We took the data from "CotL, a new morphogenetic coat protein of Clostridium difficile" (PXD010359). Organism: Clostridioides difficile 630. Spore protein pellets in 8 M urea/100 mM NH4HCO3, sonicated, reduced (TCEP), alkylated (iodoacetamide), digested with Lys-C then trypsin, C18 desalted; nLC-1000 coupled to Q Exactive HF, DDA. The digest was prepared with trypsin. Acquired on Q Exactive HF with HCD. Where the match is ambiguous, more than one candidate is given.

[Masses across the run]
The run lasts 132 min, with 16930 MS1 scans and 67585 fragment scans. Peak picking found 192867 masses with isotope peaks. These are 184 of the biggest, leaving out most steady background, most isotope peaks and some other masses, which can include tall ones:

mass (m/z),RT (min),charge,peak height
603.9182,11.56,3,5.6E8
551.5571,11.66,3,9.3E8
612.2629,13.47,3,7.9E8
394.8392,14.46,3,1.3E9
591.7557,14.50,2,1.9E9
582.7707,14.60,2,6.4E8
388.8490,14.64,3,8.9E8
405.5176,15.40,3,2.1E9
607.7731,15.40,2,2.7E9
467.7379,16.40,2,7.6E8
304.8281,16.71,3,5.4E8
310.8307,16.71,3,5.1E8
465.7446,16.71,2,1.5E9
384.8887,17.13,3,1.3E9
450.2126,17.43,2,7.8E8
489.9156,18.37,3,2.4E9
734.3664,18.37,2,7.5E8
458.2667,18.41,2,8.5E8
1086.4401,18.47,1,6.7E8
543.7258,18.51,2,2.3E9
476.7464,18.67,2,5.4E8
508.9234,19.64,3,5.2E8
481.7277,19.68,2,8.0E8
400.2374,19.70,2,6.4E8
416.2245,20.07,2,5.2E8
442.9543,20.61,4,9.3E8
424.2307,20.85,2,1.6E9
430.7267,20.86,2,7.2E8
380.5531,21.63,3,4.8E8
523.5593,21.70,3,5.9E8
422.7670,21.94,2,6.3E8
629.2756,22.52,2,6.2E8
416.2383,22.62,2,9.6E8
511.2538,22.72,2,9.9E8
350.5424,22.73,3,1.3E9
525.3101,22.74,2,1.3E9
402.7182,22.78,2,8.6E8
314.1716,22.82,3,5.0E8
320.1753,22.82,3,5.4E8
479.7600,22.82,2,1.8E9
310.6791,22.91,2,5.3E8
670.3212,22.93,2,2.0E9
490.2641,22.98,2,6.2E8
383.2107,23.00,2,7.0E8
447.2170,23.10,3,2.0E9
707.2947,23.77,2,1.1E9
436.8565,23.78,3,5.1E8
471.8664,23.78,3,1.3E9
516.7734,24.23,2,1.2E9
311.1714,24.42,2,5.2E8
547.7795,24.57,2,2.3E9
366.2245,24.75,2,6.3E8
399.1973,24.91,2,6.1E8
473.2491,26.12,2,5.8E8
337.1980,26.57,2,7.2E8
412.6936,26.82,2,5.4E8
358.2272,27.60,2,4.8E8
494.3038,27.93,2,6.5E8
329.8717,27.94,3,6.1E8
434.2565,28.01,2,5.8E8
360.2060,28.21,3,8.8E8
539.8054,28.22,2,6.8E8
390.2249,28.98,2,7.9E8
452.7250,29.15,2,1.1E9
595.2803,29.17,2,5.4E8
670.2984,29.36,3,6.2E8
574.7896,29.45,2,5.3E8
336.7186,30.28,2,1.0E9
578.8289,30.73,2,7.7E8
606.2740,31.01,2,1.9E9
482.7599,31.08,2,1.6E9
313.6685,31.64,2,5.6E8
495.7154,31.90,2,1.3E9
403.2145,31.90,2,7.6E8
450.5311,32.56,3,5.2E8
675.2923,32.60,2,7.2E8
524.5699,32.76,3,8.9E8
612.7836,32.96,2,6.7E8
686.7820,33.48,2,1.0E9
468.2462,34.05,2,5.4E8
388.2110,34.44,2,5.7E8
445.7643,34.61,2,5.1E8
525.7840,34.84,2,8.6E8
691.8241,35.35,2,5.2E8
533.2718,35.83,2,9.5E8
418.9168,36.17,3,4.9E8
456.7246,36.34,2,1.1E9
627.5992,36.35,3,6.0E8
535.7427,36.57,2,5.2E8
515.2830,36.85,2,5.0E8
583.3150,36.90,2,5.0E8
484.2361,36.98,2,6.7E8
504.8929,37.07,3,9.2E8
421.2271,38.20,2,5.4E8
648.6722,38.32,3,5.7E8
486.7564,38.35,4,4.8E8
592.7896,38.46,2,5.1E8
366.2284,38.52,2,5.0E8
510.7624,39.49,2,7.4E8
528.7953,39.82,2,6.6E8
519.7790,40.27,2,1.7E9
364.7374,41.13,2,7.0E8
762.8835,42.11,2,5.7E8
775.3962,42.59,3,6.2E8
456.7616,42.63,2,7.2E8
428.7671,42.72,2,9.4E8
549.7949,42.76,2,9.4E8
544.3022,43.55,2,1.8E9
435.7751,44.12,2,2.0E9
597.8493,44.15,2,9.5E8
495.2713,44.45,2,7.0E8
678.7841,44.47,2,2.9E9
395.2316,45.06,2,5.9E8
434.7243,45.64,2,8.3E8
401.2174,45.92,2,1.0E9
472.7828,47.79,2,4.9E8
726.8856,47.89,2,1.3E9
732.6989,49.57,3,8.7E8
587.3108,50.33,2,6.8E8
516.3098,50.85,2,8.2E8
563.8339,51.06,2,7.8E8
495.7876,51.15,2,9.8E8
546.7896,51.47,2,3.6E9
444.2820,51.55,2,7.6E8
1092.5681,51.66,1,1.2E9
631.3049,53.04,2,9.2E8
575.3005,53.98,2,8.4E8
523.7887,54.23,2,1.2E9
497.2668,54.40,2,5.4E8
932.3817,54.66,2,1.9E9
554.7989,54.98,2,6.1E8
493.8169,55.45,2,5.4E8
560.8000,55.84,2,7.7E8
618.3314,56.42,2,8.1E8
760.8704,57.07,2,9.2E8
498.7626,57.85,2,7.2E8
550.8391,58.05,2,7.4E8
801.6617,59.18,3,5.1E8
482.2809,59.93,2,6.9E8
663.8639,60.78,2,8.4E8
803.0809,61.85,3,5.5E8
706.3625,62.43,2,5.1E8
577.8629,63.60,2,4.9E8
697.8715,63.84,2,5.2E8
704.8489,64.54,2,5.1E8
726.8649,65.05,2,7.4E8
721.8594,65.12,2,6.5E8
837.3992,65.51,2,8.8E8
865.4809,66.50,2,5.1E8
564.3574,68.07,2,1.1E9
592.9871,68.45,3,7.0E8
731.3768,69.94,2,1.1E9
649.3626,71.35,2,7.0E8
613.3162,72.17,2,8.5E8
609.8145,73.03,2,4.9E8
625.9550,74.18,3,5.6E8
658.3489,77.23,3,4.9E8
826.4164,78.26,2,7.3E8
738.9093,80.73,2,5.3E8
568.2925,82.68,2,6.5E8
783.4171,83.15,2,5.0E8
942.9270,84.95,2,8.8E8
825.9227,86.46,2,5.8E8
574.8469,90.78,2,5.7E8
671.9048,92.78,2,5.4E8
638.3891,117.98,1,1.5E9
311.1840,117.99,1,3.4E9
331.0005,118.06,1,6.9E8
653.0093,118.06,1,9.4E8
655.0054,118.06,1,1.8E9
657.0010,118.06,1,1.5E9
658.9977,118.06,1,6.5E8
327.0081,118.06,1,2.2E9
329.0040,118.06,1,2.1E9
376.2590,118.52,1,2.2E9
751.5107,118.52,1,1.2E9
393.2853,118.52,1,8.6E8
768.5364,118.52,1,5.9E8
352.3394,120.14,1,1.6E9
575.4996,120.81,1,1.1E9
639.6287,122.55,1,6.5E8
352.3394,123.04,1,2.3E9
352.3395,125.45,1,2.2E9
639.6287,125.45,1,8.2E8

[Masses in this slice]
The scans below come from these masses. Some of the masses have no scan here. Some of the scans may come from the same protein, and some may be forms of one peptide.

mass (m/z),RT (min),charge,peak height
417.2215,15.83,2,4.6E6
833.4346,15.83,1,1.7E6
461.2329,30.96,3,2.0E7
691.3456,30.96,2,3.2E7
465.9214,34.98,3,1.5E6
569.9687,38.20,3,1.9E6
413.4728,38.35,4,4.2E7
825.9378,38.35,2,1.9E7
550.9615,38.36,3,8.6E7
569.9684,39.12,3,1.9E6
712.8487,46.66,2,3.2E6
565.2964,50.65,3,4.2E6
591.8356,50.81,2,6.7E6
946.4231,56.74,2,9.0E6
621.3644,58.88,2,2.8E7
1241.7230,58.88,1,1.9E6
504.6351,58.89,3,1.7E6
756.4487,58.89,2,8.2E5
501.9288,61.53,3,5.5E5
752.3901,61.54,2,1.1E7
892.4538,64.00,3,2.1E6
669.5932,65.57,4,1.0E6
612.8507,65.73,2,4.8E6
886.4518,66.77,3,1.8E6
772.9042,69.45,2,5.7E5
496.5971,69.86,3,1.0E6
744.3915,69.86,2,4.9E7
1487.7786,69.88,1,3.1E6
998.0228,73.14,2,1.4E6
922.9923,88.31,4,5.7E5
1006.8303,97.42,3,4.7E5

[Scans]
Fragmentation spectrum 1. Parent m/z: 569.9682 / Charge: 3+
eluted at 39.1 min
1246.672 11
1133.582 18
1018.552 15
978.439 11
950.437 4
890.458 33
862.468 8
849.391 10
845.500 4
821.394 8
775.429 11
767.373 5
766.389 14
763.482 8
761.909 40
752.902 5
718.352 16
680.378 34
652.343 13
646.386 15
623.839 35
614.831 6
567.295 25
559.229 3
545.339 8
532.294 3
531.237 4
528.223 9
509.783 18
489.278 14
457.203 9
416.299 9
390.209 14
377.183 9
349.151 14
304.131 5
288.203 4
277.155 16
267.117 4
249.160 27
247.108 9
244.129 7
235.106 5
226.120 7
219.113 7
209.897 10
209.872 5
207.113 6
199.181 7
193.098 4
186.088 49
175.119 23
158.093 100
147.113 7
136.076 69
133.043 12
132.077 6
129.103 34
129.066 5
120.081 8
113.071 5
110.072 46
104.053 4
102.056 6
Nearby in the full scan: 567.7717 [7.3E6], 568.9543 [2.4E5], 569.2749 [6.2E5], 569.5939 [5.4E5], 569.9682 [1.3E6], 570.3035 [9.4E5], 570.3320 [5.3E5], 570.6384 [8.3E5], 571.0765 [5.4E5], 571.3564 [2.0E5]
Sequence: (cam)-GAYLLDKDETEKIR, probability 65%; or other, probability 35%
Peaks accounted for:
158.093	a(2)
136.076	Y immonium
186.088	b(2)
761.909	y(12)^2
623.839	y(10)^2
680.378	y(11)^2
890.458	y(7)
249.160	internal YL-CO
567.295	y(9)^2
175.119	y(1)
1133.582	y(9)
509.783	y(8)^2
277.155	internal YL
646.386	y(5)
1018.552	y(8)
349.151	b(3)
775.429	y(6)
1246.672	y(10)
416.299	y(3)
545.339	y(4)
244.129	internal DK
102.056	E immonium
614.831	y(10)-H2O^2
207.113	internal AY-CO
752.902	y(12)-H2O^2
235.106	internal AY
288.203	y(2)

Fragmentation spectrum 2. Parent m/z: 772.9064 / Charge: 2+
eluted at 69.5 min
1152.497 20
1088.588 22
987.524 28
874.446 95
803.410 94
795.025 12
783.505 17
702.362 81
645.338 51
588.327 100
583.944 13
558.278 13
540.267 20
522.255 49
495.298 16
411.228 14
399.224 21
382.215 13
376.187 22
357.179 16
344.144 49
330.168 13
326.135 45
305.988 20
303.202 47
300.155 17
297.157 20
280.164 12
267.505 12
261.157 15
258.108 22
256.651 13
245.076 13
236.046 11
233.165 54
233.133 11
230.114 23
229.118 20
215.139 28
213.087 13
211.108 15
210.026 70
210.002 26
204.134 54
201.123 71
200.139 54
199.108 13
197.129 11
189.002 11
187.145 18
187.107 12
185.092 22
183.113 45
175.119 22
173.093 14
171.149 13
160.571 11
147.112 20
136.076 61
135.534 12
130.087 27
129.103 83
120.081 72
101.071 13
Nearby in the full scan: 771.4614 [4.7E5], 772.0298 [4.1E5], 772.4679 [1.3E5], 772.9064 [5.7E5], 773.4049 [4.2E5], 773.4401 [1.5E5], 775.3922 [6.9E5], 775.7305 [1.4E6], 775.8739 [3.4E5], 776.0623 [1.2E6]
Sequence: EVDLTLATGGPGMVK(cam), probability 55%; or EVDLTLATGGPGM(cam)VK, probability 15%; or other, probability 30%
Peaks accounted for, assuming the first:
588.327	y(5)
874.446	y(9)
803.410	y(8)
702.362	y(7)
201.123	a(2)
204.134	y(1)
645.338	y(6)
344.144	b(3)
303.202	y(2)
326.135	b(3)-H2O
215.139	internal LT
987.524	y(10)
230.114	internal ATG
1088.588	y(11)
229.118	b(2)
540.267	b(5)-H2O
187.145	internal LT-CO
211.108	b(2)-H2O
173.093	internal AT
330.168	internal DLT
558.278	b(5)
187.107	y(1)-NH3
197.129	internal LT-H2O

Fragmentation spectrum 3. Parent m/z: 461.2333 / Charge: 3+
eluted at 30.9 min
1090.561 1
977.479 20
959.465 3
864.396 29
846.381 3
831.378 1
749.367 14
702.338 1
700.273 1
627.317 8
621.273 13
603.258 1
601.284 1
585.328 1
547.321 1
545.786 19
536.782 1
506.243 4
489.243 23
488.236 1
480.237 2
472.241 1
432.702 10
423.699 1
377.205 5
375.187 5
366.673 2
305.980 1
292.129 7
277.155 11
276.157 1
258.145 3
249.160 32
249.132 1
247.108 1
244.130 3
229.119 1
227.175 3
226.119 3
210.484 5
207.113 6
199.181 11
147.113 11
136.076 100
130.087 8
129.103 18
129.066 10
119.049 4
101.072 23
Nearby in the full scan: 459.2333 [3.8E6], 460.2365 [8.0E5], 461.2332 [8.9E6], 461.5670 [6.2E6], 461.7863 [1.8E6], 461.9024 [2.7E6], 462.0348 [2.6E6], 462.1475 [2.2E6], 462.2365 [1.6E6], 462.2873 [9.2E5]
Sequence: GAYLLDKDETEK, probability 99%
Peaks accounted for:
136.076	Y immonium
249.160	internal YL-CO
864.396	y(7)
101.072	a(2)
489.243	y(8)^2
977.479	y(8)
545.786	y(9)^2
129.103	y(1)-H2O
749.367	y(6)
621.273	y(5)
277.155	internal YL
147.113	y(1)
199.181	internal LL-CO
432.702	y(7)^2
129.066	b(2)
130.087	y(1)-NH3
627.317	y(10)^2
292.129	b(3)
377.205	y(3)
375.187	y(6)^2
506.243	y(4)
227.175	internal LL
959.465	y(8)-H2O
244.130	internal DK
258.145	y(2)-H2O
846.381	y(7)-H2O
480.237	y(8)-H2O^2
366.673	y(6)-NH3^2
488.236	y(4)-H2O
472.241	internal LDKD
536.782	y(9)-H2O^2
1090.561	y(9)
229.119	internal LD
603.258	y(5)-H2O
276.157	y(2)
423.699	y(7)-H2O^2

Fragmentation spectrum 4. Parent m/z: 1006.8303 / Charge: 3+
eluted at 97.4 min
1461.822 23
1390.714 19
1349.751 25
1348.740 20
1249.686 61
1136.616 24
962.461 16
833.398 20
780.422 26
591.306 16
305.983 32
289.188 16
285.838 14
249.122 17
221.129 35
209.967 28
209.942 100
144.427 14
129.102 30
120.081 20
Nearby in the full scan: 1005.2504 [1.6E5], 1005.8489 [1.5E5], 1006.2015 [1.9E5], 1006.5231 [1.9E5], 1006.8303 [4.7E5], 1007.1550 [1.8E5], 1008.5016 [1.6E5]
Sequence: TFDNGM(ox)IC(cam)ASEQSVIVLENIYNEVKK via the M+1 peak, probability 50%; or TFDN(deam)GM(ox)IC(cam)ASEQSVIVLENIYNEVKK, probability 5%; or other, probability 45%
Peaks accounted for, assuming the first:
1249.686	y(10)
221.129	a(2)
129.102	y(1)-H2O
780.422	y(6)
1349.751	y(11) isotope
1461.822	y(12)
1348.740	y(11)
120.081	F immonium
249.122	b(2)

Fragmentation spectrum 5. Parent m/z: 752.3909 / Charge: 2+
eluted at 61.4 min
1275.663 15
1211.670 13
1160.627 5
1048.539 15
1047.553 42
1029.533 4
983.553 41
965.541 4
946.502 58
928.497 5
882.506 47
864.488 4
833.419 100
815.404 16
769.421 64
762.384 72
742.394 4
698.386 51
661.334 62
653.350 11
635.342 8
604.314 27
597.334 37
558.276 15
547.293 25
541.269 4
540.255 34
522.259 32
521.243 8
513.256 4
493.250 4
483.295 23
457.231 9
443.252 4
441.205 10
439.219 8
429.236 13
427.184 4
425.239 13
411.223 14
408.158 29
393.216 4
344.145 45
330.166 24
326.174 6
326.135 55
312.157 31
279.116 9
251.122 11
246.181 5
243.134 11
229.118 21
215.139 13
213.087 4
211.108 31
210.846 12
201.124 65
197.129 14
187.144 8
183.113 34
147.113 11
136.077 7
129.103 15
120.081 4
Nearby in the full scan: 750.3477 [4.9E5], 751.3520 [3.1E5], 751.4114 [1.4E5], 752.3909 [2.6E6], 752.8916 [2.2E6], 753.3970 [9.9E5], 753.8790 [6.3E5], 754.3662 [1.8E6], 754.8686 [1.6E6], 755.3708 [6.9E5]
Sequence: EVDLTLATGGPGM(ox)VK, probability 99%
Peaks accounted for:
833.419	y(9)
762.384	y(8)
201.124	a(2)
769.421	y(9)-CH4SO
661.334	y(7)
946.502	y(10)
326.135	b(3)-H2O
698.386	y(8)-CH4SO
882.506	y(10)-CH4SO
344.145	b(3)
1047.553	y(11)
983.553	y(11)-CH4SO
597.334	y(7)-CH4SO
211.108	b(2)-H2O
312.157	internal DLT-H2O
604.314	y(6)
547.293	y(5)
330.166	internal DLT
483.295	y(5)-CH4SO
229.118	b(2)
815.404	y(9)-H2O
1275.663	y(13)
558.276	b(5)
129.103	y(1)-H2O
197.129	internal LT-H2O
215.139	internal LT
429.236	a(4)
1211.670	y(13)-CH4SO
653.350	b(6)-H2O
147.113	y(1)
457.231	b(4)
439.219	b(4)-H2O
187.144	internal LT-CO
1160.627	y(12)
246.181	y(2)
928.497	y(10)-H2O
393.216	y(3)
1029.533	y(11)-H2O
443.252	internal DLTL
742.394	b(7)

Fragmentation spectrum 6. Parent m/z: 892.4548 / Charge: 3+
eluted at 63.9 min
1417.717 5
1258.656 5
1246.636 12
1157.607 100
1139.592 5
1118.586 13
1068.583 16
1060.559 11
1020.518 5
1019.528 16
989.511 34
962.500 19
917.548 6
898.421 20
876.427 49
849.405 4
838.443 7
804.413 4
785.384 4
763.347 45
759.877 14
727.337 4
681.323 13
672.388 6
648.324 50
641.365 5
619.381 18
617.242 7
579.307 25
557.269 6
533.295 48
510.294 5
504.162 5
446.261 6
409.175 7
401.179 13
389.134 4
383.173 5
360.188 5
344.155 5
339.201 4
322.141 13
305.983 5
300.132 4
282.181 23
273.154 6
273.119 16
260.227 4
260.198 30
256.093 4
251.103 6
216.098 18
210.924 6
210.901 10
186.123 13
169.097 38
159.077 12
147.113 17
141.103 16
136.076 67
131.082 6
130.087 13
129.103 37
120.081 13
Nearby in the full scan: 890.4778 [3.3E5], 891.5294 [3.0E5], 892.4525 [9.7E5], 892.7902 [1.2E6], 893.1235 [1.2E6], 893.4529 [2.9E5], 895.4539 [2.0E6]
Sequence: SAYSSGKPAIGVGAGNTPAIIDDSADIK, probability 99%
Peaks accounted for:
1157.607	y(11)
136.076	Y immonium
648.324	y(6)
876.427	y(8)
533.295	y(5)
763.347	y(7)
169.097	internal PA
129.103	y(1)-H2O
989.511	y(9)
260.198	y(2)
579.307	y(11)^2
282.181	internal PAI
962.500	b(10)
216.098	internal NT
147.113	y(1)
1019.528	b(11)
273.119	internal GNT
141.103	internal PA-CO
759.877	b(17)^2
1118.586	b(12)
130.087	y(1)-NH3
322.141	b(3)
681.323	b(7)
186.123	internal GK
1246.636	b(14)
159.077	b(2)
1060.559	y(10)
409.175	b(4)
251.103	internal YS
446.261	y(4)
131.082	a(2)
344.155	internal AGNT
360.188	internal SSGK
1258.656	y(12)
1139.592	y(11)-H2O
1417.717	b(16)
510.294	internal PAIID
389.134	internal DDSA
849.405	b(9)
300.132	internal GAGN
339.201	internal PAIG

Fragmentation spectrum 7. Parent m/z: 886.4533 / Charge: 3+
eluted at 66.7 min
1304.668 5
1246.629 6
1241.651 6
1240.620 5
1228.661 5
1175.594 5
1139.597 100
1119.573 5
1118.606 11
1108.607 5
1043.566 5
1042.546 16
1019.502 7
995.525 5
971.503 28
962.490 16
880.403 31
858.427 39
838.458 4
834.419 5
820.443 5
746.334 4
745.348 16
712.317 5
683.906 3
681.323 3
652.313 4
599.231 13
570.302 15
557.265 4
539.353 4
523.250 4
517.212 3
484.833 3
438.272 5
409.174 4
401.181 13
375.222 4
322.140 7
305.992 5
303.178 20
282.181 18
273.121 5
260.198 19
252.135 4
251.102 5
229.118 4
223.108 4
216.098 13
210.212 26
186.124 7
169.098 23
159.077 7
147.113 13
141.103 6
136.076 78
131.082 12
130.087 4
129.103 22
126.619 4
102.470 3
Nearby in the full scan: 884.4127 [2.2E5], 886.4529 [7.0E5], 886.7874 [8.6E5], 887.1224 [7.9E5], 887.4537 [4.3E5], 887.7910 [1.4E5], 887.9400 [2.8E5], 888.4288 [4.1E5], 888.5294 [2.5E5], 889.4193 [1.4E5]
Sequence: SAYSSGKPAIGVGAGNTPAIID(-h2o)DSADIK, probability 35%; or SAYSSGKPAIGVGAGNTPAIIDD(-h2o)SADIK, probability 35%; or SAYSSGKPAIGVGAGNTPAIIDDS(-h2o)ADIK, probability 5%; or SAYSSGKPAIGVGAGNTPAIIDDSAD(-h2o)IK, probability 5%
Peaks accounted for, assuming the first:
1139.597	y(11)
136.076	Y immonium
858.427	y(8)
971.503	y(9)
169.098	internal PA
129.103	y(1)-H2O
260.198	y(2)
282.181	internal PAI
1042.546	y(10)
962.490	b(10)
745.348	y(7)
570.302	y(11)^2
216.098	internal NT
147.113	y(1)
131.082	a(2)
1118.606	b(12)
322.140	b(3)
186.124	internal GK
1019.502	b(11)
159.077	b(2)
1246.629	b(14)
141.103	internal PA-CO
1241.651	y(26)-NH3^2
251.102	internal YS
273.121	internal GNT
1175.594	b(13)
1240.620	y(12)
438.272	internal PAIGV
130.087	y(1)-NH3
409.174	b(4)
375.222	y(3)
229.118	internal DI
223.108	internal YS-CO
681.323	b(7)

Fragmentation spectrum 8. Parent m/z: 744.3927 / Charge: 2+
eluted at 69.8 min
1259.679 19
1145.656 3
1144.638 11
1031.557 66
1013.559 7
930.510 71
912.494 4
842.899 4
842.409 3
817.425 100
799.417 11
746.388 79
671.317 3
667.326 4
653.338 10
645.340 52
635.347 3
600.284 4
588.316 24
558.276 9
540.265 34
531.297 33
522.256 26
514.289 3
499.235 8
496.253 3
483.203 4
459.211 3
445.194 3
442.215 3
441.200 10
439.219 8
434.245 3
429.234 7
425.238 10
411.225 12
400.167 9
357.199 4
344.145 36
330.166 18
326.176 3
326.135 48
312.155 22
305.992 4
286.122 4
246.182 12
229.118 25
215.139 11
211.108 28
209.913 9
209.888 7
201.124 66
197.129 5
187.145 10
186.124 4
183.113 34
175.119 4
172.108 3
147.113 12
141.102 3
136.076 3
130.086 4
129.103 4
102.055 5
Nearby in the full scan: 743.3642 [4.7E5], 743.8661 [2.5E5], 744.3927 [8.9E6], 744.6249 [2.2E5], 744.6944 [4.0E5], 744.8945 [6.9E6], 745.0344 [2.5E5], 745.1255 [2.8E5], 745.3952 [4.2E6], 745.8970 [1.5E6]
Compared with scan 5, the neutral mass is about 16.00 Da lighter. The peaks in common include scan 5's b(2), b(3), b(5), y(1) and y(2). Moved by the same mass: scan 5's y(5) to 531.297, y(6) to 588.316, y(7) to 645.340, y(8) to 746.388, y(9) to 817.425.
Sequence: EVDLTLATGGPGMVK, probability 99%
Peaks accounted for:
817.425	y(9)
746.388	y(8)
930.510	y(10)
1031.557	y(11)
201.124	a(2)
645.340	y(7)
326.135	b(3)-H2O
344.145	b(3)
540.265	b(5)-H2O
531.297	y(5)
211.108	b(2)-H2O
229.118	b(2)
588.316	y(6)
312.155	internal DLT-H2O
1259.679	y(13)
330.166	internal DLT
246.182	y(2)
147.113	y(1)
799.417	y(9)-H2O
215.139	internal LT
1144.638	y(12)
187.145	internal LT-CO
558.276	b(5)
439.219	b(4)-H2O
429.234	internal VDLT
197.129	internal LT-H2O
102.055	a(1)
129.103	y(1)-H2O
130.086	y(1)-NH3
286.122	internal PGM
912.494	y(10)-H2O
434.245	y(4)

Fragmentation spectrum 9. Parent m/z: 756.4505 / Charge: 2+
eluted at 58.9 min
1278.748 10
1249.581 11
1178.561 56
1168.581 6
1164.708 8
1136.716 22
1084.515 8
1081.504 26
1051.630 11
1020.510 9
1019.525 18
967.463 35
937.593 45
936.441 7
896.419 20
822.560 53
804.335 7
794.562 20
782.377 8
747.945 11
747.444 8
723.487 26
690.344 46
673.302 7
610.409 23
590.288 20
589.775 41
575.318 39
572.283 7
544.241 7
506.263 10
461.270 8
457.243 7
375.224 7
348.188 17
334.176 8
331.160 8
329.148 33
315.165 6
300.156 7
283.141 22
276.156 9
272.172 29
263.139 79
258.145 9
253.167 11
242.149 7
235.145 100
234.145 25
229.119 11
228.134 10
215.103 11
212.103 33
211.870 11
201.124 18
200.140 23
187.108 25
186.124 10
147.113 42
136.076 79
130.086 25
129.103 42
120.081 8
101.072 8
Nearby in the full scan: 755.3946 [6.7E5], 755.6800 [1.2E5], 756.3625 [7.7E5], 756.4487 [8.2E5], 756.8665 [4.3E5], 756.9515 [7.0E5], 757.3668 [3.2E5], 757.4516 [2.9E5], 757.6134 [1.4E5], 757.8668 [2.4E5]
Sequence: IRNIILVN(deam)GGLNSK, probability 99%
Peaks accounted for:
822.560	b(7)
690.344	y(7)
937.593	b(8)
147.113	y(1)
129.103	y(1)-H2O
575.318	y(6)
329.148	internal VN(deam)GG
723.487	b(6)
130.086	y(1)-NH3
234.145	y(2)
610.409	b(5)
1136.716	a(11)
794.562	a(7)
348.188	y(3)
1051.630	b(10)
747.945	p-NH3^2
253.167	b(2)-NH3
228.134	internal GGL
1278.748	b(12)
747.444	p-H2O^2
1164.708	b(11)
331.160	y(3)-NH3
461.270	y(4)
673.302	y(7)-NH3
315.165	internal LNS

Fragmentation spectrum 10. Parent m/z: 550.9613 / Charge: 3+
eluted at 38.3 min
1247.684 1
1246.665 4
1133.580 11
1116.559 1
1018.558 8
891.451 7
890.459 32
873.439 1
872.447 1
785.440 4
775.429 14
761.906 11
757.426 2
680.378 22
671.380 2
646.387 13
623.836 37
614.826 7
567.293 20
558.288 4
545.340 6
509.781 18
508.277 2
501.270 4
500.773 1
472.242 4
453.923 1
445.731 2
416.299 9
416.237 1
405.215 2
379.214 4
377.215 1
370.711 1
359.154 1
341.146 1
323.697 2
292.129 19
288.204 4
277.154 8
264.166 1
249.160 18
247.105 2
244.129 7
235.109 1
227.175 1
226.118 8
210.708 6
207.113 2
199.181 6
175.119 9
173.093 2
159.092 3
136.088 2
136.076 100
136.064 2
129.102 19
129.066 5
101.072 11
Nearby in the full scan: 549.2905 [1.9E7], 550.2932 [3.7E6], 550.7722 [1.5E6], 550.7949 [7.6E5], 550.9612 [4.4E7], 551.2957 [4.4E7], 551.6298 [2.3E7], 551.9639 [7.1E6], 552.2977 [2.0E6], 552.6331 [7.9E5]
Relative to scan 3, the neutral mass is about 269.18 Da heavier. Shared peaks include that scan's b(2) and b(3). Moved by the same mass: that scan's y(1) to 416.299 (y(3) here), y(2) to 545.340 (y(4) here), y(3) to 646.387 (y(5) here), y(4) to 775.429 (y(6) here), y(5) to 890.459 (y(7) here).
Sequence: GAYLLDKDETEKIR, probability 99%
Peaks accounted for:
136.076	Y immonium
623.836	y(10)^2
890.459	y(7)
680.378	y(11)^2
567.293	y(9)^2
292.129	b(3)
249.160	internal YL-CO
509.781	y(8)^2
775.429	y(6)
646.387	y(5)
1133.580	y(9)
761.906	y(12)^2
101.072	a(2)
175.119	y(1)
416.299	y(3)
1018.558	y(8)
277.154	internal YL
614.826	y(10)-H2O^2
244.129	internal DK
199.181	internal LL-CO
545.340	y(4)
129.066	b(2)
288.204	y(2)
379.214	y(6)-H2O^2
501.270	y(8)-NH3^2
1246.665	y(10)
558.288	y(9)-H2O^2
472.242	internal LDKD
671.380	y(11)-H2O^2
405.215	b(4)
445.731	y(7)^2
323.697	y(5)^2
508.277	y(12)^3
757.426	y(6)-H2O
207.113	internal AY-CO
500.773	y(8)-H2O^2
453.923	y(11)^3
872.447	y(7)-H2O
359.154	internal DKD
873.439	y(7)-NH3
1116.559	y(9)-NH3
377.215	a(4)
227.175	internal LL
264.166	y(4)-H2O^2
235.109	internal AY

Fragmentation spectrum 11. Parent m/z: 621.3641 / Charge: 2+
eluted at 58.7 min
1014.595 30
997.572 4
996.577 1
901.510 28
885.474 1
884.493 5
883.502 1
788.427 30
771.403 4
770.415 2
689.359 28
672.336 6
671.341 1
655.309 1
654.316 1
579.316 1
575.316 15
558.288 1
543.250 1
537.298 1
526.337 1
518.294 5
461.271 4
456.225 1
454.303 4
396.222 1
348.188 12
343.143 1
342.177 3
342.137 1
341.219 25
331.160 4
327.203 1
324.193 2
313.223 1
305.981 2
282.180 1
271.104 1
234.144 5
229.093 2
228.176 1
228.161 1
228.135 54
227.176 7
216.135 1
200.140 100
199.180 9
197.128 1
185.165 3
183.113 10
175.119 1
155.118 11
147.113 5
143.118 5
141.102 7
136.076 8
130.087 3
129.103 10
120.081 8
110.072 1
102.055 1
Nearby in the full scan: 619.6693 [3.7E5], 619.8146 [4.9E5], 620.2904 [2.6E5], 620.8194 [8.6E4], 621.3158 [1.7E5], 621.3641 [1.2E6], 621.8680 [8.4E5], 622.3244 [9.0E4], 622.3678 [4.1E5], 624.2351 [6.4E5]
Compared with scan 9, this peptide measures about 270.17 Da lighter. Shared peaks include scan 9's y(1), y(2), y(3), y(4) and y(6).
Sequence: NIILVNGGLNSK, probability 99%
Peaks accounted for:
200.140	a(2)
228.135	b(2)
1014.595	y(10)
788.427	y(8)
901.510	y(9)
689.359	y(7)
341.219	b(3)
575.316	y(6)
348.188	y(3)
129.103	y(1)-H2O
199.180	internal II-CO
227.176	internal II
672.336	y(7)-NH3
518.294	y(5)
147.113	y(1)
884.493	y(9)-NH3
234.144	y(2)
771.403	y(8)-NH3
331.160	y(3)-NH3
997.572	y(10)-NH3
461.271	y(4)
454.303	b(4)
342.177	internal NGGL
130.087	y(1)-NH3
324.193	b(3)-NH3
229.093	internal NGG
770.415	y(8)-H2O
883.502	y(9)-H2O
558.288	y(6)-NH3
313.223	a(3)
216.135	y(2)-H2O
327.203	internal LVN
996.577	y(10)-H2O
671.341	y(7)-H2O

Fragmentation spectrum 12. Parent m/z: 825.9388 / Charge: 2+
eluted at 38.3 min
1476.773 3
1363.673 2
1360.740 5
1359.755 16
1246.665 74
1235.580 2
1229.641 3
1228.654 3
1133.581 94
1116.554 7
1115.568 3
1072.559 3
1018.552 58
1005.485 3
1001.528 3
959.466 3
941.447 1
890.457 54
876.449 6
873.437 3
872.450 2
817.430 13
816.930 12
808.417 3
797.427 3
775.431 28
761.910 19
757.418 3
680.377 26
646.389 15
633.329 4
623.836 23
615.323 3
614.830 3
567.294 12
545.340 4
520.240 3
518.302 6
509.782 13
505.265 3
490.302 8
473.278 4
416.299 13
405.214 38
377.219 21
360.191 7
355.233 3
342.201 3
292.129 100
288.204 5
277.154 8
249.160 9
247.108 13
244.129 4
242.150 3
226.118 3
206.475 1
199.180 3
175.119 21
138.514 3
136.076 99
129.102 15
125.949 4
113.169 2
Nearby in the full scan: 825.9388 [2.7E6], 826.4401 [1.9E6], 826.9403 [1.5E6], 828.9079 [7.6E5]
The same neutral mass as scan 10, at another charge and at about the same time. Shared peaks include scan 10's y(8), y(8)^2, y(9), y(9)^2, y(10), y(10)^2, y(11)^2 and y(12)^2.
Sequence: GAYLLDKDETEKIR, probability 99%
Peaks accounted for:
292.129	b(3)
136.076	Y immonium
1133.581	y(9)
1246.665	y(10)
1018.552	y(8)
890.457	y(7)
405.214	b(4)
775.431	y(6)
680.377	y(11)^2
623.836	y(10)^2
175.119	y(1)
377.219	a(4)
761.910	y(12)^2
1359.755	y(11)
646.389	y(5)
817.430	p-NH3^2
416.299	y(3)
509.782	y(8)^2
567.294	y(9)^2
816.930	p-H2O^2
249.160	internal YL-CO
277.154	internal YL
490.302	a(5)
1116.554	y(9)-NH3
518.302	b(5)
876.449	b(8)
288.204	y(2)
633.329	b(6)
545.340	y(4)
244.129	internal DK
1115.568	y(9)-H2O
1229.641	y(10)-NH3
1228.654	y(10)-H2O
342.201	internal LLD
797.427	y(13)^2
873.437	y(7)-NH3
505.265	internal YLLD
614.830	y(10)-H2O^2
1001.528	y(8)-NH3
757.418	y(6)-H2O
1005.485	b(9)
1363.673	b(12)
872.450	y(7)-H2O
1235.580	b(11)

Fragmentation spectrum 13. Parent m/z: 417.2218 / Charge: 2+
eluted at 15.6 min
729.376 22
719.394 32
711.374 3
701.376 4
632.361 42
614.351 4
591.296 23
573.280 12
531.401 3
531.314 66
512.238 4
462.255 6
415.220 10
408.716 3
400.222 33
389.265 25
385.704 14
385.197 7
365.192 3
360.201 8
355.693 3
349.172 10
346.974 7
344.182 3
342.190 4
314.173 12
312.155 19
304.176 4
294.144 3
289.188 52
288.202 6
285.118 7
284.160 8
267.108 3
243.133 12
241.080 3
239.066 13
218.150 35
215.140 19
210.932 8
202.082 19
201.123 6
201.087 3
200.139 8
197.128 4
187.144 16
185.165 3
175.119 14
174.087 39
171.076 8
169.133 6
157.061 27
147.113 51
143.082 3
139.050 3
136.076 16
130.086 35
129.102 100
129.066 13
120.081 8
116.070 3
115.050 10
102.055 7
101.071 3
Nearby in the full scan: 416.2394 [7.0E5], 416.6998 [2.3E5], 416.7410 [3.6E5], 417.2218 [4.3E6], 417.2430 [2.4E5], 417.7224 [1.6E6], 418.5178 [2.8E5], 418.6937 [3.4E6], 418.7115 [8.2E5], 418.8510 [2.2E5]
Sequence: NSTIEAAK, probability 99%
Peaks accounted for:
129.102	y(1)-H2O
531.314	y(5)
289.188	y(3)
147.113	y(1)
632.361	y(6)
174.087	a(2)
130.086	y(1)-NH3
218.150	y(2)
400.222	y(4)-H2O
719.394	y(7)
202.082	b(2)
215.140	internal TI
187.144	internal TI-CO
314.173	internal IEA
243.133	internal IE
415.220	internal TIEA
200.139	y(2)-H2O
360.201	y(7)^2
285.118	b(3)-H2O
102.055	E immonium
201.123	y(2)-NH3
197.128	internal TI-H2O
614.351	y(6)-H2O
143.082	internal AA
344.182	internal TIE
201.087	internal EA

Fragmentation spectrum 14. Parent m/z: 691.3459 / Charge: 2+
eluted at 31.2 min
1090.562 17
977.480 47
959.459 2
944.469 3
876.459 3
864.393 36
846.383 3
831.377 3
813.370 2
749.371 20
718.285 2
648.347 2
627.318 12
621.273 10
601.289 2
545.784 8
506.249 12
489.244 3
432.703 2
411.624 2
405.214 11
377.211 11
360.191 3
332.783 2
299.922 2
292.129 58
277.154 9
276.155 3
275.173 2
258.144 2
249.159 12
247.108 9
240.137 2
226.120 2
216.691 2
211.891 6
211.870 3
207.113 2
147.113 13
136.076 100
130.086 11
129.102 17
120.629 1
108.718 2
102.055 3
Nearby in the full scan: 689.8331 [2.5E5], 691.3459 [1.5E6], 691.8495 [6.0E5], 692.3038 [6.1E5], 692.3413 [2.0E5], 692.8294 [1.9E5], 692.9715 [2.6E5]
Same neutral mass as scan 3, at another charge and at about the same time. Shared peaks include scan 3's y(6), y(7), y(7)^2, y(8), y(8)^2, y(9), y(9)^2 and y(10)^2.
Sequence: GAYLLDKDETEK, probability 99%
Peaks accounted for:
136.076	Y immonium
292.129	b(3)
977.480	y(8)
864.393	y(7)
749.371	y(6)
1090.562	y(9)
129.102	y(1)-H2O
147.113	y(1)
627.318	y(10)^2
506.249	y(4)
249.159	internal YL-CO
405.214	b(4)
130.086	y(1)-NH3
621.273	y(5)
277.154	internal YL
545.784	y(9)^2
276.155	y(2)
489.244	y(8)^2
846.383	y(7)-H2O
102.055	E immonium
258.144	y(2)-H2O
959.459	y(8)-H2O
432.703	y(7)^2

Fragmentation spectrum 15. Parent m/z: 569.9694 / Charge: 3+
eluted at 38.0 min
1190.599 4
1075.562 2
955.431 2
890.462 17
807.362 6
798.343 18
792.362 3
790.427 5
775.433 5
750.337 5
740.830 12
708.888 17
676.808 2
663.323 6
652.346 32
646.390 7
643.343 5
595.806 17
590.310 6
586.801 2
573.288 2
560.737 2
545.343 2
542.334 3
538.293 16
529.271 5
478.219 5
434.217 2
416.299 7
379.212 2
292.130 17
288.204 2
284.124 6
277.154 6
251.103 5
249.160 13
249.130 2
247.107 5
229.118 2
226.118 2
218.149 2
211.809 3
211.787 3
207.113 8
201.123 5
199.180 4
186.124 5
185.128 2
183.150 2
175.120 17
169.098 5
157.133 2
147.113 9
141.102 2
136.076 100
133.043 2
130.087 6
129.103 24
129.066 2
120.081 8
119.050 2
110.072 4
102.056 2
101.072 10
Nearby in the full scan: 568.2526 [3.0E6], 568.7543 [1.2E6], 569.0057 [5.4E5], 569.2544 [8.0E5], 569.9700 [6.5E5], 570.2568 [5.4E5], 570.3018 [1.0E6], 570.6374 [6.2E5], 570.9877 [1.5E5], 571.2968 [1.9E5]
Relative to scan 12, this peptide measures about 57.02 Da heavier. Recurring here: scan 12's b(3), y(1), y(2), y(3), y(4), y(5), y(6) and y(7). Shifted by that mass, divided by the ion's charge: that scan's y(8)^2 to 538.293, y(9) to 1190.599, y(9)^2 to 595.806, y(10)^2 to 652.346, y(11)^2 to 708.888.
Sequence: GAYLLDK(cam)DETEKIR, probability 90%
Peaks accounted for:
136.076	Y immonium
652.346	y(10)^2
708.888	y(11)^2
890.462	y(7)
292.130	b(3)
175.120	y(1)
595.806	y(9)^2
538.293	y(8)^2
249.160	internal YL-CO
101.072	a(2)
416.299	y(3)
646.390	y(5)
277.154	internal YL
775.433	y(6)
201.123	internal LD-CO
790.427	y(12)^2
643.343	y(10)-H2O^2
1190.599	y(9)
288.204	y(2)
229.118	internal LD
102.056	E immonium
545.343	y(4)
129.066	b(2)
586.801	y(9)-H2O^2
379.212	y(6)-H2O^2

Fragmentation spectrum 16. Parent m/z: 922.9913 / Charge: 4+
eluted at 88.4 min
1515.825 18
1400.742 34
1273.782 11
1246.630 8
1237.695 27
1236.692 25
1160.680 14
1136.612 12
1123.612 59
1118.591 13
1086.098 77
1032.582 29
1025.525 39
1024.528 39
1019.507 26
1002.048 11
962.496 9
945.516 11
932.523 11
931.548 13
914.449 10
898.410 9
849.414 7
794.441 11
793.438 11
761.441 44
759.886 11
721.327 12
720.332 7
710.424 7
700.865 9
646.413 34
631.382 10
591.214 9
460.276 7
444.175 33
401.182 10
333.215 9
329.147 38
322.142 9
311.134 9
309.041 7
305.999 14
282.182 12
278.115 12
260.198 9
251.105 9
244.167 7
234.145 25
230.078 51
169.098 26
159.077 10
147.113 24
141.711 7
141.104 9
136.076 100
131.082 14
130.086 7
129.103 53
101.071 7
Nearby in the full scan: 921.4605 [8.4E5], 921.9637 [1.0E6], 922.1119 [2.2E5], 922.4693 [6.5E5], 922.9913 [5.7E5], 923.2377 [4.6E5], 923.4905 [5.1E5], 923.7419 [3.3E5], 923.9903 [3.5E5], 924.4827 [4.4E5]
Compared with scan 6, this peptide measures about 1013.59 Da heavier. Shared peaks include scan 6's b(3), b(9), b(10), b(11), b(12), b(14), b(17)^2 and y(1). Shifted by that mass, divided by the ion's charge: scan 6's y(2) to 1273.782 (y(12) here), y(11)^2 to 1086.098 (y(21)^2 here).
Sequence: SAYSSGKPAIGVGAGNTPAIIDDSADIKTAVN(deam)SILVSK, probability 99%
Peaks accounted for:
136.076	Y immonium
1086.098	y(21)^2
129.103	y(1)-H2O
761.441	y(7)
646.413	y(6)
1032.582	y(10)
1019.507	b(11)
169.098	internal PA
234.145	y(2)
147.113	y(1)
1160.680	y(11)
131.082	a(2)
1118.591	b(12)
931.548	y(9)
282.182	internal PAI
1136.612	y(22)^2
945.516	y(18)^2
759.886	b(17)^2
1002.048	y(19)^2
1273.782	y(12)
159.077	b(2)
333.215	y(3)
251.105	internal YS
141.104	internal PA-CO
322.142	b(3)
962.496	b(10)
1246.630	b(14)
849.414	b(9)
130.086	y(1)-NH3

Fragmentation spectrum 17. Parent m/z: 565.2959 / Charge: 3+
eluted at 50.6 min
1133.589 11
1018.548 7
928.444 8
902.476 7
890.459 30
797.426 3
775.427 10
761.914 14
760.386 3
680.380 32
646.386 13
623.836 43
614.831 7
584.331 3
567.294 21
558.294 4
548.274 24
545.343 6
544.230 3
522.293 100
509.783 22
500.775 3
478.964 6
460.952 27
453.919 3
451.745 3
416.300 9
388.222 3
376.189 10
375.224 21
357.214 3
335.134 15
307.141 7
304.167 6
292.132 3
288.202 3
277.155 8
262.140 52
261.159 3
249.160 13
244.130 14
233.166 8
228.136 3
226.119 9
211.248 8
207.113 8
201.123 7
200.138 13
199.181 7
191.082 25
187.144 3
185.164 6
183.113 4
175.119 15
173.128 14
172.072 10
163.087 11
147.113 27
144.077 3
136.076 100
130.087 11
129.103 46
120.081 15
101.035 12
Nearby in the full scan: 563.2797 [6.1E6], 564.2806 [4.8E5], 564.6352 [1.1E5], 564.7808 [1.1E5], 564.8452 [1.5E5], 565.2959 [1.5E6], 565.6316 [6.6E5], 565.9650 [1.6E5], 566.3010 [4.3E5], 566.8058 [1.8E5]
Compared with scan 15, the neutral mass is about 14.02 Da lighter. The peaks in common include that scan's y(1), y(2), y(3), y(4), y(5), y(6) and y(7).
Sequence: (carb)-GAYLLDKDETEKIR, probability 80%; or other, probability 20%
Peaks accounted for:
136.076	Y immonium
623.836	y(10)^2
680.380	y(11)^2
890.459	y(7)
509.783	y(8)^2
567.294	y(9)^2
335.134	b(3)
175.119	y(1)
761.914	y(12)^2
244.130	internal DK
200.138	y(3)-NH3^2
646.386	y(5)
249.160	internal YL-CO
101.035	b(1)
1133.589	y(9)
775.427	y(6)
172.072	b(2)
416.300	y(3)
277.155	internal YL
614.831	y(10)-H2O^2
307.141	a(3)
1018.548	y(8)
545.343	y(4)
558.294	y(9)-H2O^2
144.077	a(2)
453.919	y(11)^3
288.202	y(2)
388.222	y(6)^2
797.426	y(13)^2
500.775	y(8)-H2O^2
760.386	b(13)^2
357.214	internal LDK

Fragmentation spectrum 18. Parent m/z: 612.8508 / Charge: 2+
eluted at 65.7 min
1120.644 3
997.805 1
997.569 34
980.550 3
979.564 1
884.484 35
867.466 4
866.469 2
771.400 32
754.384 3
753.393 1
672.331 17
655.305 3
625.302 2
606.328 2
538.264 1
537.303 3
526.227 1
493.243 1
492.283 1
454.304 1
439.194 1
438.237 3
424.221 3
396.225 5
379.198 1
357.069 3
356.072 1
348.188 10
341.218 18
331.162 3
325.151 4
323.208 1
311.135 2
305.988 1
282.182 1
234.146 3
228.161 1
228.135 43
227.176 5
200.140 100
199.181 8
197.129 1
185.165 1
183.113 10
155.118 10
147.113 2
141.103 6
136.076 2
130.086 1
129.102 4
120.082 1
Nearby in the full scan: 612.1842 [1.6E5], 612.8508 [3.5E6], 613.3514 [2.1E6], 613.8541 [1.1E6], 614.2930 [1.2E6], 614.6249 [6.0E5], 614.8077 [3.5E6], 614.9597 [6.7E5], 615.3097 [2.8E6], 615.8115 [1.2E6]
Relative to scan 11, this peptide measures about 17.03 Da lighter. Shared peaks include scan 11's b(2), b(3), b(4), y(1), y(2) and y(3). Shifted by that mass: that scan's y(7) to 672.331, y(8) to 771.400, y(9) to 884.484, y(10) to 997.569.
Sequence: NIILVN(-nh3)GGLNSK, probability 70%; or other, probability 30%
Peaks accounted for:
200.140	a(2)
228.135	b(2)
884.484	y(9)
997.569	y(10)
771.400	y(8)
341.218	b(3)
672.331	y(7)
348.188	y(3)
199.181	internal II-CO
227.176	internal II
325.151	internal N(-nh3)GGL
129.102	y(1)-H2O
867.466	y(9)-NH3
234.146	y(2)
980.550	y(10)-NH3
331.162	y(3)-NH3
655.305	y(7)-NH3
311.135	internal VN(-nh3)GG
147.113	y(1)
866.469	y(9)-H2O
753.393	y(8)-H2O
979.564	y(10)-H2O
130.086	y(1)-NH3
454.304	b(4)
323.208	b(3)-H2O

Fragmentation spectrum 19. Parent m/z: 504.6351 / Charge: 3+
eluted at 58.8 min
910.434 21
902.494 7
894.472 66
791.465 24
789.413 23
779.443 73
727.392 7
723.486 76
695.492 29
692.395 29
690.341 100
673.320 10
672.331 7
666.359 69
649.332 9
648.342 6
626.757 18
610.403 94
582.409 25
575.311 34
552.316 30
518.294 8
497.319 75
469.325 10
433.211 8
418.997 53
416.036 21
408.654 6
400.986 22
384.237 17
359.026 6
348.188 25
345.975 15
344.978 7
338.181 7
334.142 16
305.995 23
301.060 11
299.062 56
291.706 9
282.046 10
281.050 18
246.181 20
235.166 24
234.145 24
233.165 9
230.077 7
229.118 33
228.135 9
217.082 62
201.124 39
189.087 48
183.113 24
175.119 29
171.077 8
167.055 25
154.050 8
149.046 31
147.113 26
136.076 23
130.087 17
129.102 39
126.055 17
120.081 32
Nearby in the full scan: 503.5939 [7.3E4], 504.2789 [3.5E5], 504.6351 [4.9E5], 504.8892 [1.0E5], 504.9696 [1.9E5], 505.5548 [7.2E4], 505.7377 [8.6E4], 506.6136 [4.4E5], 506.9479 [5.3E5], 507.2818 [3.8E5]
Same neutral mass as scan 9, in a different charge state and at about the same time. The peaks in common include scan 9's b(5), b(6), y(1), y(2), y(3), y(6) and y(7).
Sequence: IRNIILVN(deam)GGLNSK, probability 99%
Peaks accounted for:
690.341	y(7)
610.403	b(5)
723.486	b(6)
497.319	b(4)
129.102	y(1)-H2O
575.311	y(6)
695.492	a(6)
147.113	y(1)
348.188	y(3)
582.409	a(5)
234.145	y(2)
789.413	y(8)
130.087	y(1)-NH3
384.237	b(3)
469.325	a(4)
673.320	y(7)-NH3
228.135	internal GGL
518.294	y(5)
672.331	y(7)-H2O
902.494	y(9)
230.077	internal N(deam)GG

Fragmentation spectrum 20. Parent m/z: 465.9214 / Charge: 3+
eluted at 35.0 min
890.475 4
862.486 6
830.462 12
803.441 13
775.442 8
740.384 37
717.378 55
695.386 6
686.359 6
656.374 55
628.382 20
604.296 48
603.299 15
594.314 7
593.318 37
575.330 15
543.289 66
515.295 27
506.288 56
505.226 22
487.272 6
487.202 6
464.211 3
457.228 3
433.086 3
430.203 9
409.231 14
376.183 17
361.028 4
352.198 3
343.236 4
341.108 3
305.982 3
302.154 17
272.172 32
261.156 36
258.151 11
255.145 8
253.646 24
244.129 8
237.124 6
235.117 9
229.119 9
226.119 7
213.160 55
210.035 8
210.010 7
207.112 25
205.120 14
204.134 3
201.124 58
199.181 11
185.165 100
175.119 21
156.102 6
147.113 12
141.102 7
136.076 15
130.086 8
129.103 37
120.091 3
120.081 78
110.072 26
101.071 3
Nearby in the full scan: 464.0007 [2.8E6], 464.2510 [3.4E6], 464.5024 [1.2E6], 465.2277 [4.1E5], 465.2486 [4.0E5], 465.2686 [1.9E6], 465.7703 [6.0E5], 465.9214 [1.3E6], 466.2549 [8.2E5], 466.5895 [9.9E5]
Sequence: TRN(deam)GIIFSPHPR, probability 95%
Peaks accounted for:
120.081	F immonium
543.289	b(5)
506.288	y(4)
656.374	b(6)
593.318	y(5)
740.384	y(6)
272.172	y(2)
515.295	a(5)
110.072	H immonium
253.646	y(4)^2
175.119	y(1)
628.382	a(6)
205.120	y(3)^2
409.231	y(3)
803.441	b(7)
430.203	b(4)
255.145	y(2)-NH3
775.442	a(7)
890.475	b(8)

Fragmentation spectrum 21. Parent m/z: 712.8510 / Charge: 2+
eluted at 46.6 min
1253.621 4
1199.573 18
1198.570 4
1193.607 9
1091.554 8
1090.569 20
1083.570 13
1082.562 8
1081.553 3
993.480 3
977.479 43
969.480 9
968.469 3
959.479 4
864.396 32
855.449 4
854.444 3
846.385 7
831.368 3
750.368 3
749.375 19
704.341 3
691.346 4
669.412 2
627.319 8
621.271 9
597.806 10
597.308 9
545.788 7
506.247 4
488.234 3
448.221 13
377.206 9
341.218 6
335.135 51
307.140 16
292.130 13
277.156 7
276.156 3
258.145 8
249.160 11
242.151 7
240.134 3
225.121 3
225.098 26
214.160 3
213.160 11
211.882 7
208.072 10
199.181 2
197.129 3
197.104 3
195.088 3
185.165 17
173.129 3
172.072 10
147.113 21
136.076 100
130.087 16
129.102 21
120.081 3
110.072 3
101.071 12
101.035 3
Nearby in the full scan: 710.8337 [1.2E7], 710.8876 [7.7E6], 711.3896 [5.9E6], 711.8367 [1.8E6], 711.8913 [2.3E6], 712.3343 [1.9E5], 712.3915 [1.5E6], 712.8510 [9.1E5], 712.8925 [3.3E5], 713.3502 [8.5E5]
Relative to scan 3, the neutral mass is about 43.01 Da heavier. Recurring here: scan 3's y(4), y(5), y(6), y(7), y(8), y(9), y(9)^2 and y(10)^2. Moved by the same mass: that scan's b(2) to 172.072, b(3) to 335.135.
Sequence: (carb)-GAYLLDKDETEK, probability 90%
Peaks accounted for:
136.076	Y immonium
335.135	b(3)
977.479	y(8)
864.396	y(7)
129.102	y(1)-H2O
147.113	y(1)
1090.569	y(9)
749.375	y(6)
307.140	a(3)
130.087	y(1)-NH3
448.221	b(4)
249.160	internal YL-CO
172.072	b(2)
621.271	y(5)
377.206	y(3)
627.319	y(10)^2
258.145	y(2)-H2O
545.788	y(9)^2
277.156	internal YL
846.385	y(7)-H2O
1253.621	y(10)
506.247	y(4)
959.479	y(8)-H2O
101.035	b(1)
704.341	p-NH3^2
488.234	y(4)-H2O
276.156	y(2)

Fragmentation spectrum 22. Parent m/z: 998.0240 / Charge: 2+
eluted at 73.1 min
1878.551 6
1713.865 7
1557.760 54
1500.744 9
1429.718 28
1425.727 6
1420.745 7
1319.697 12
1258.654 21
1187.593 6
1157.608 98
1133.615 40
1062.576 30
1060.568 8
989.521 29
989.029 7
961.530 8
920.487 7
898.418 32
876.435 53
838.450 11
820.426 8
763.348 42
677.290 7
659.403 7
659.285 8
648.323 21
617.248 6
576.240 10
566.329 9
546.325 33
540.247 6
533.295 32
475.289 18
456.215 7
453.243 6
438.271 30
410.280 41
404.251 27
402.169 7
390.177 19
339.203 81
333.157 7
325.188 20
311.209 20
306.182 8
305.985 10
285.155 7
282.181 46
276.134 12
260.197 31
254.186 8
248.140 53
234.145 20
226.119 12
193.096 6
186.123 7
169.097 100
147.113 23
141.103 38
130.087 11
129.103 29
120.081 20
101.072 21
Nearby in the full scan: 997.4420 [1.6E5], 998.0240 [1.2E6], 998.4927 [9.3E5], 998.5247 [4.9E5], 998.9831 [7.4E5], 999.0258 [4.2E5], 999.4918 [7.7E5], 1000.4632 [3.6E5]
Compared with scan 6, this peptide measures about 680.31 Da lighter. Shared peaks include that scan's y(5), y(6), y(7), y(8), y(9), y(10), y(11) and y(12). Moved by the same mass: scan 6's b(9) to 169.097 (b(2) here), b(12) to 438.271 (b(5) here), b(14) to 566.329 (b(7) here).
Sequence: PAIGVGAGNTPAIIDDSADIK, probability 99%
Peaks accounted for:
169.097	b(2)
1157.608	y(11)
339.203	b(4)
1557.760	y(16)
876.435	y(8)
282.181	b(3)
763.348	y(7)
410.280	a(5)
141.103	a(2)
533.295	y(5)
260.197	y(2)
438.271	b(5)
129.103	y(1)-H2O
989.521	y(9)
1429.718	y(14)
147.113	y(1)
648.323	y(6)
1258.654	y(12)
311.209	a(4)
838.450	b(10)
130.087	y(1)-NH3
566.329	b(7)
1500.744	y(15)
820.426	b(10)-H2O
254.186	a(3)
1060.568	y(10)
285.155	internal GVGA
989.029	p-H2O^2
1713.865	y(18)

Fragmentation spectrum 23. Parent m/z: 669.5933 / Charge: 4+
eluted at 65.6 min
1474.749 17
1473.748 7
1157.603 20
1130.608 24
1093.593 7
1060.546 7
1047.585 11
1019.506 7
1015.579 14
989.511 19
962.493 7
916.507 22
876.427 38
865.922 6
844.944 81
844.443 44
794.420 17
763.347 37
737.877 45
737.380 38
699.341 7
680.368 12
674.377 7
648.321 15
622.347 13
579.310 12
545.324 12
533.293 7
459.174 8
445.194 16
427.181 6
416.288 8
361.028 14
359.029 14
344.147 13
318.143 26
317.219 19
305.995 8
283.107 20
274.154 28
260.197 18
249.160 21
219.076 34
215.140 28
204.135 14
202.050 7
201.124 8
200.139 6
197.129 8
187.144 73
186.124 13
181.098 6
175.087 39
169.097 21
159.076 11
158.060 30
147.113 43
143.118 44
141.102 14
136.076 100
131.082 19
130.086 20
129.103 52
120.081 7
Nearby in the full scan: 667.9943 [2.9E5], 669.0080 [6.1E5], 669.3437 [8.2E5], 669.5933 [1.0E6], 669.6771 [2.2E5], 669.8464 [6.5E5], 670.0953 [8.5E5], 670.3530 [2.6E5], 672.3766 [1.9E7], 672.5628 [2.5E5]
Same neutral mass as scan 6, at another charge, but 2 min later. The peaks in common include scan 6's y(5), y(6), y(7), y(8), y(9), y(10), y(11) and y(11)^2.
Sequence: SAYSSGKPAIGVGAGNTPAIIDDSADIK, probability 90%
Peaks accounted for:
136.076	Y immonium
129.103	y(1)-H2O
147.113	y(1)
876.427	y(8)
763.347	y(7)
130.086	y(1)-NH3
1157.603	y(11)
131.082	a(2)
989.511	y(9)
260.197	y(2)
648.321	y(6)
344.147	internal IDD
579.310	y(11)^2
159.076	b(2)
1019.506	b(11)
1060.546	y(10)
533.293	y(5)
962.493	b(10)

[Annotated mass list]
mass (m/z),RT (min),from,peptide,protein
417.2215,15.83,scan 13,NSTIEAAK,Aldehyde-alcohol dehydrogenase (A0AB74Q8D4)
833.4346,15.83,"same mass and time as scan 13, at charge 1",NSTIEAAK,Aldehyde-alcohol dehydrogenase (A0AB74Q8D4)
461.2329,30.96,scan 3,GAYLLDKDETEK,Aldehyde-alcohol dehydrogenase (A0AB74Q8D4)
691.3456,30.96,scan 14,GAYLLDKDETEK,Aldehyde-alcohol dehydrogenase (A0AB74Q8D4)
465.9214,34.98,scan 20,TRN(deam)GIIFSPHPR,Aldehyde-alcohol dehydrogenase (A0AB74Q8D4)
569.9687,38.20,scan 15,GAYLLDK(cam)DETEKIR,Aldehyde-alcohol dehydrogenase (A0AB74Q8D4)
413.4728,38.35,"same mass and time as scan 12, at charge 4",GAYLLDKDETEKIR,Aldehyde-alcohol dehydrogenase (A0AB74Q8D4)
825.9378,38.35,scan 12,GAYLLDKDETEKIR,Aldehyde-alcohol dehydrogenase (A0AB74Q8D4)
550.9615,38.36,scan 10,GAYLLDKDETEKIR,Aldehyde-alcohol dehydrogenase (A0AB74Q8D4)
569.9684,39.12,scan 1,(cam)-GAYLLDKDETEKIR (uncertain),"Aldehyde-alcohol dehydrogenase (A0AB74Q8D4), if the peptide is right"
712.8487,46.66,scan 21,(carb)-GAYLLDKDETEK,Aldehyde-alcohol dehydrogenase (A0AB74Q8D4)
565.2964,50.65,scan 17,(carb)-GAYLLDKDETEKIR (uncertain),"Aldehyde-alcohol dehydrogenase (A0AB74Q8D4), if the peptide is right"
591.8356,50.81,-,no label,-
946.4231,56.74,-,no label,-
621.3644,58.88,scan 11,NIILVNGGLNSK,Aldehyde-alcohol dehydrogenase (A0AB74Q8D4)
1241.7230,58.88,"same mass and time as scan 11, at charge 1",NIILVNGGLNSK,Aldehyde-alcohol dehydrogenase (A0AB74Q8D4)
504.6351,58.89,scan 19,IRNIILVN(deam)GGLNSK,Aldehyde-alcohol dehydrogenase (A0AB74Q8D4)
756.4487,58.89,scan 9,IRNIILVN(deam)GGLNSK,Aldehyde-alcohol dehydrogenase (A0AB74Q8D4)
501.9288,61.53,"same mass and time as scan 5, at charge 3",EVDLTLATGGPGM(ox)VK,Aldehyde-alcohol dehydrogenase (A0AB74Q8D4)
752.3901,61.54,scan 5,EVDLTLATGGPGM(ox)VK,Aldehyde-alcohol dehydrogenase (A0AB74Q8D4)
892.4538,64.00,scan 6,SAYSSGKPAIGVGAGNTPAIIDDSADIK,Aldehyde-alcohol dehydrogenase (A0AB74Q8D4)
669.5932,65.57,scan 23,SAYSSGKPAIGVGAGNTPAIIDDSADIK,Aldehyde-alcohol dehydrogenase (A0AB74Q8D4)
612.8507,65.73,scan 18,NIILVN(-nh3)GGLNSK (uncertain),"Aldehyde-alcohol dehydrogenase (A0AB74Q8D4), if the peptide is right"
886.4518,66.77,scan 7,SAYSSGKPAIGVGAGNTPAIID(-h2o)DSADIK (site uncertain),Aldehyde-alcohol dehydrogenase (A0AB74Q8D4)
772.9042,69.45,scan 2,EVDLTLATGGPGMVK(cam) (uncertain),"Aldehyde-alcohol dehydrogenase (A0AB74Q8D4), if the peptide is right"
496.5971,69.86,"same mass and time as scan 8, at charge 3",EVDLTLATGGPGMVK,Aldehyde-alcohol dehydrogenase (A0AB74Q8D4)
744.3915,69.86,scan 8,EVDLTLATGGPGMVK,Aldehyde-alcohol dehydrogenase (A0AB74Q8D4)
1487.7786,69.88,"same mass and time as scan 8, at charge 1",EVDLTLATGGPGMVK,Aldehyde-alcohol dehydrogenase (A0AB74Q8D4)
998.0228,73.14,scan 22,PAIGVGAGNTPAIIDDSADIK,Aldehyde-alcohol dehydrogenase (A0AB74Q8D4)
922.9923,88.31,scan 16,SAYSSGKPAIGVGAGNTPAIIDDSADIKTAVN(deam)SILVSK,Aldehyde-alcohol dehydrogenase (A0AB74Q8D4)
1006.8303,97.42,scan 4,TFDNGM(ox)IC(cam)ASEQSVIVLENIYNEVKK via the M+1 peak (uncertain),"Aldehyde-alcohol dehydrogenase (A0AB74Q8D4), if the peptide is right"

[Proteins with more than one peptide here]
- Scans 3, 5, 6, 7, 8, 9, 10, 11, 12, 13, 14, 15, 16, 19, 20, 21, 22 and 23: 10 peptides of Aldehyde-alcohol dehydrogenase (adhE_1, A0AB74Q8D4). These scans cover residues 152-163, 166-173, 206-258 and 290-315 of its 884 residues. Scans 1, 2, 4, 17 and 18 may belong here too.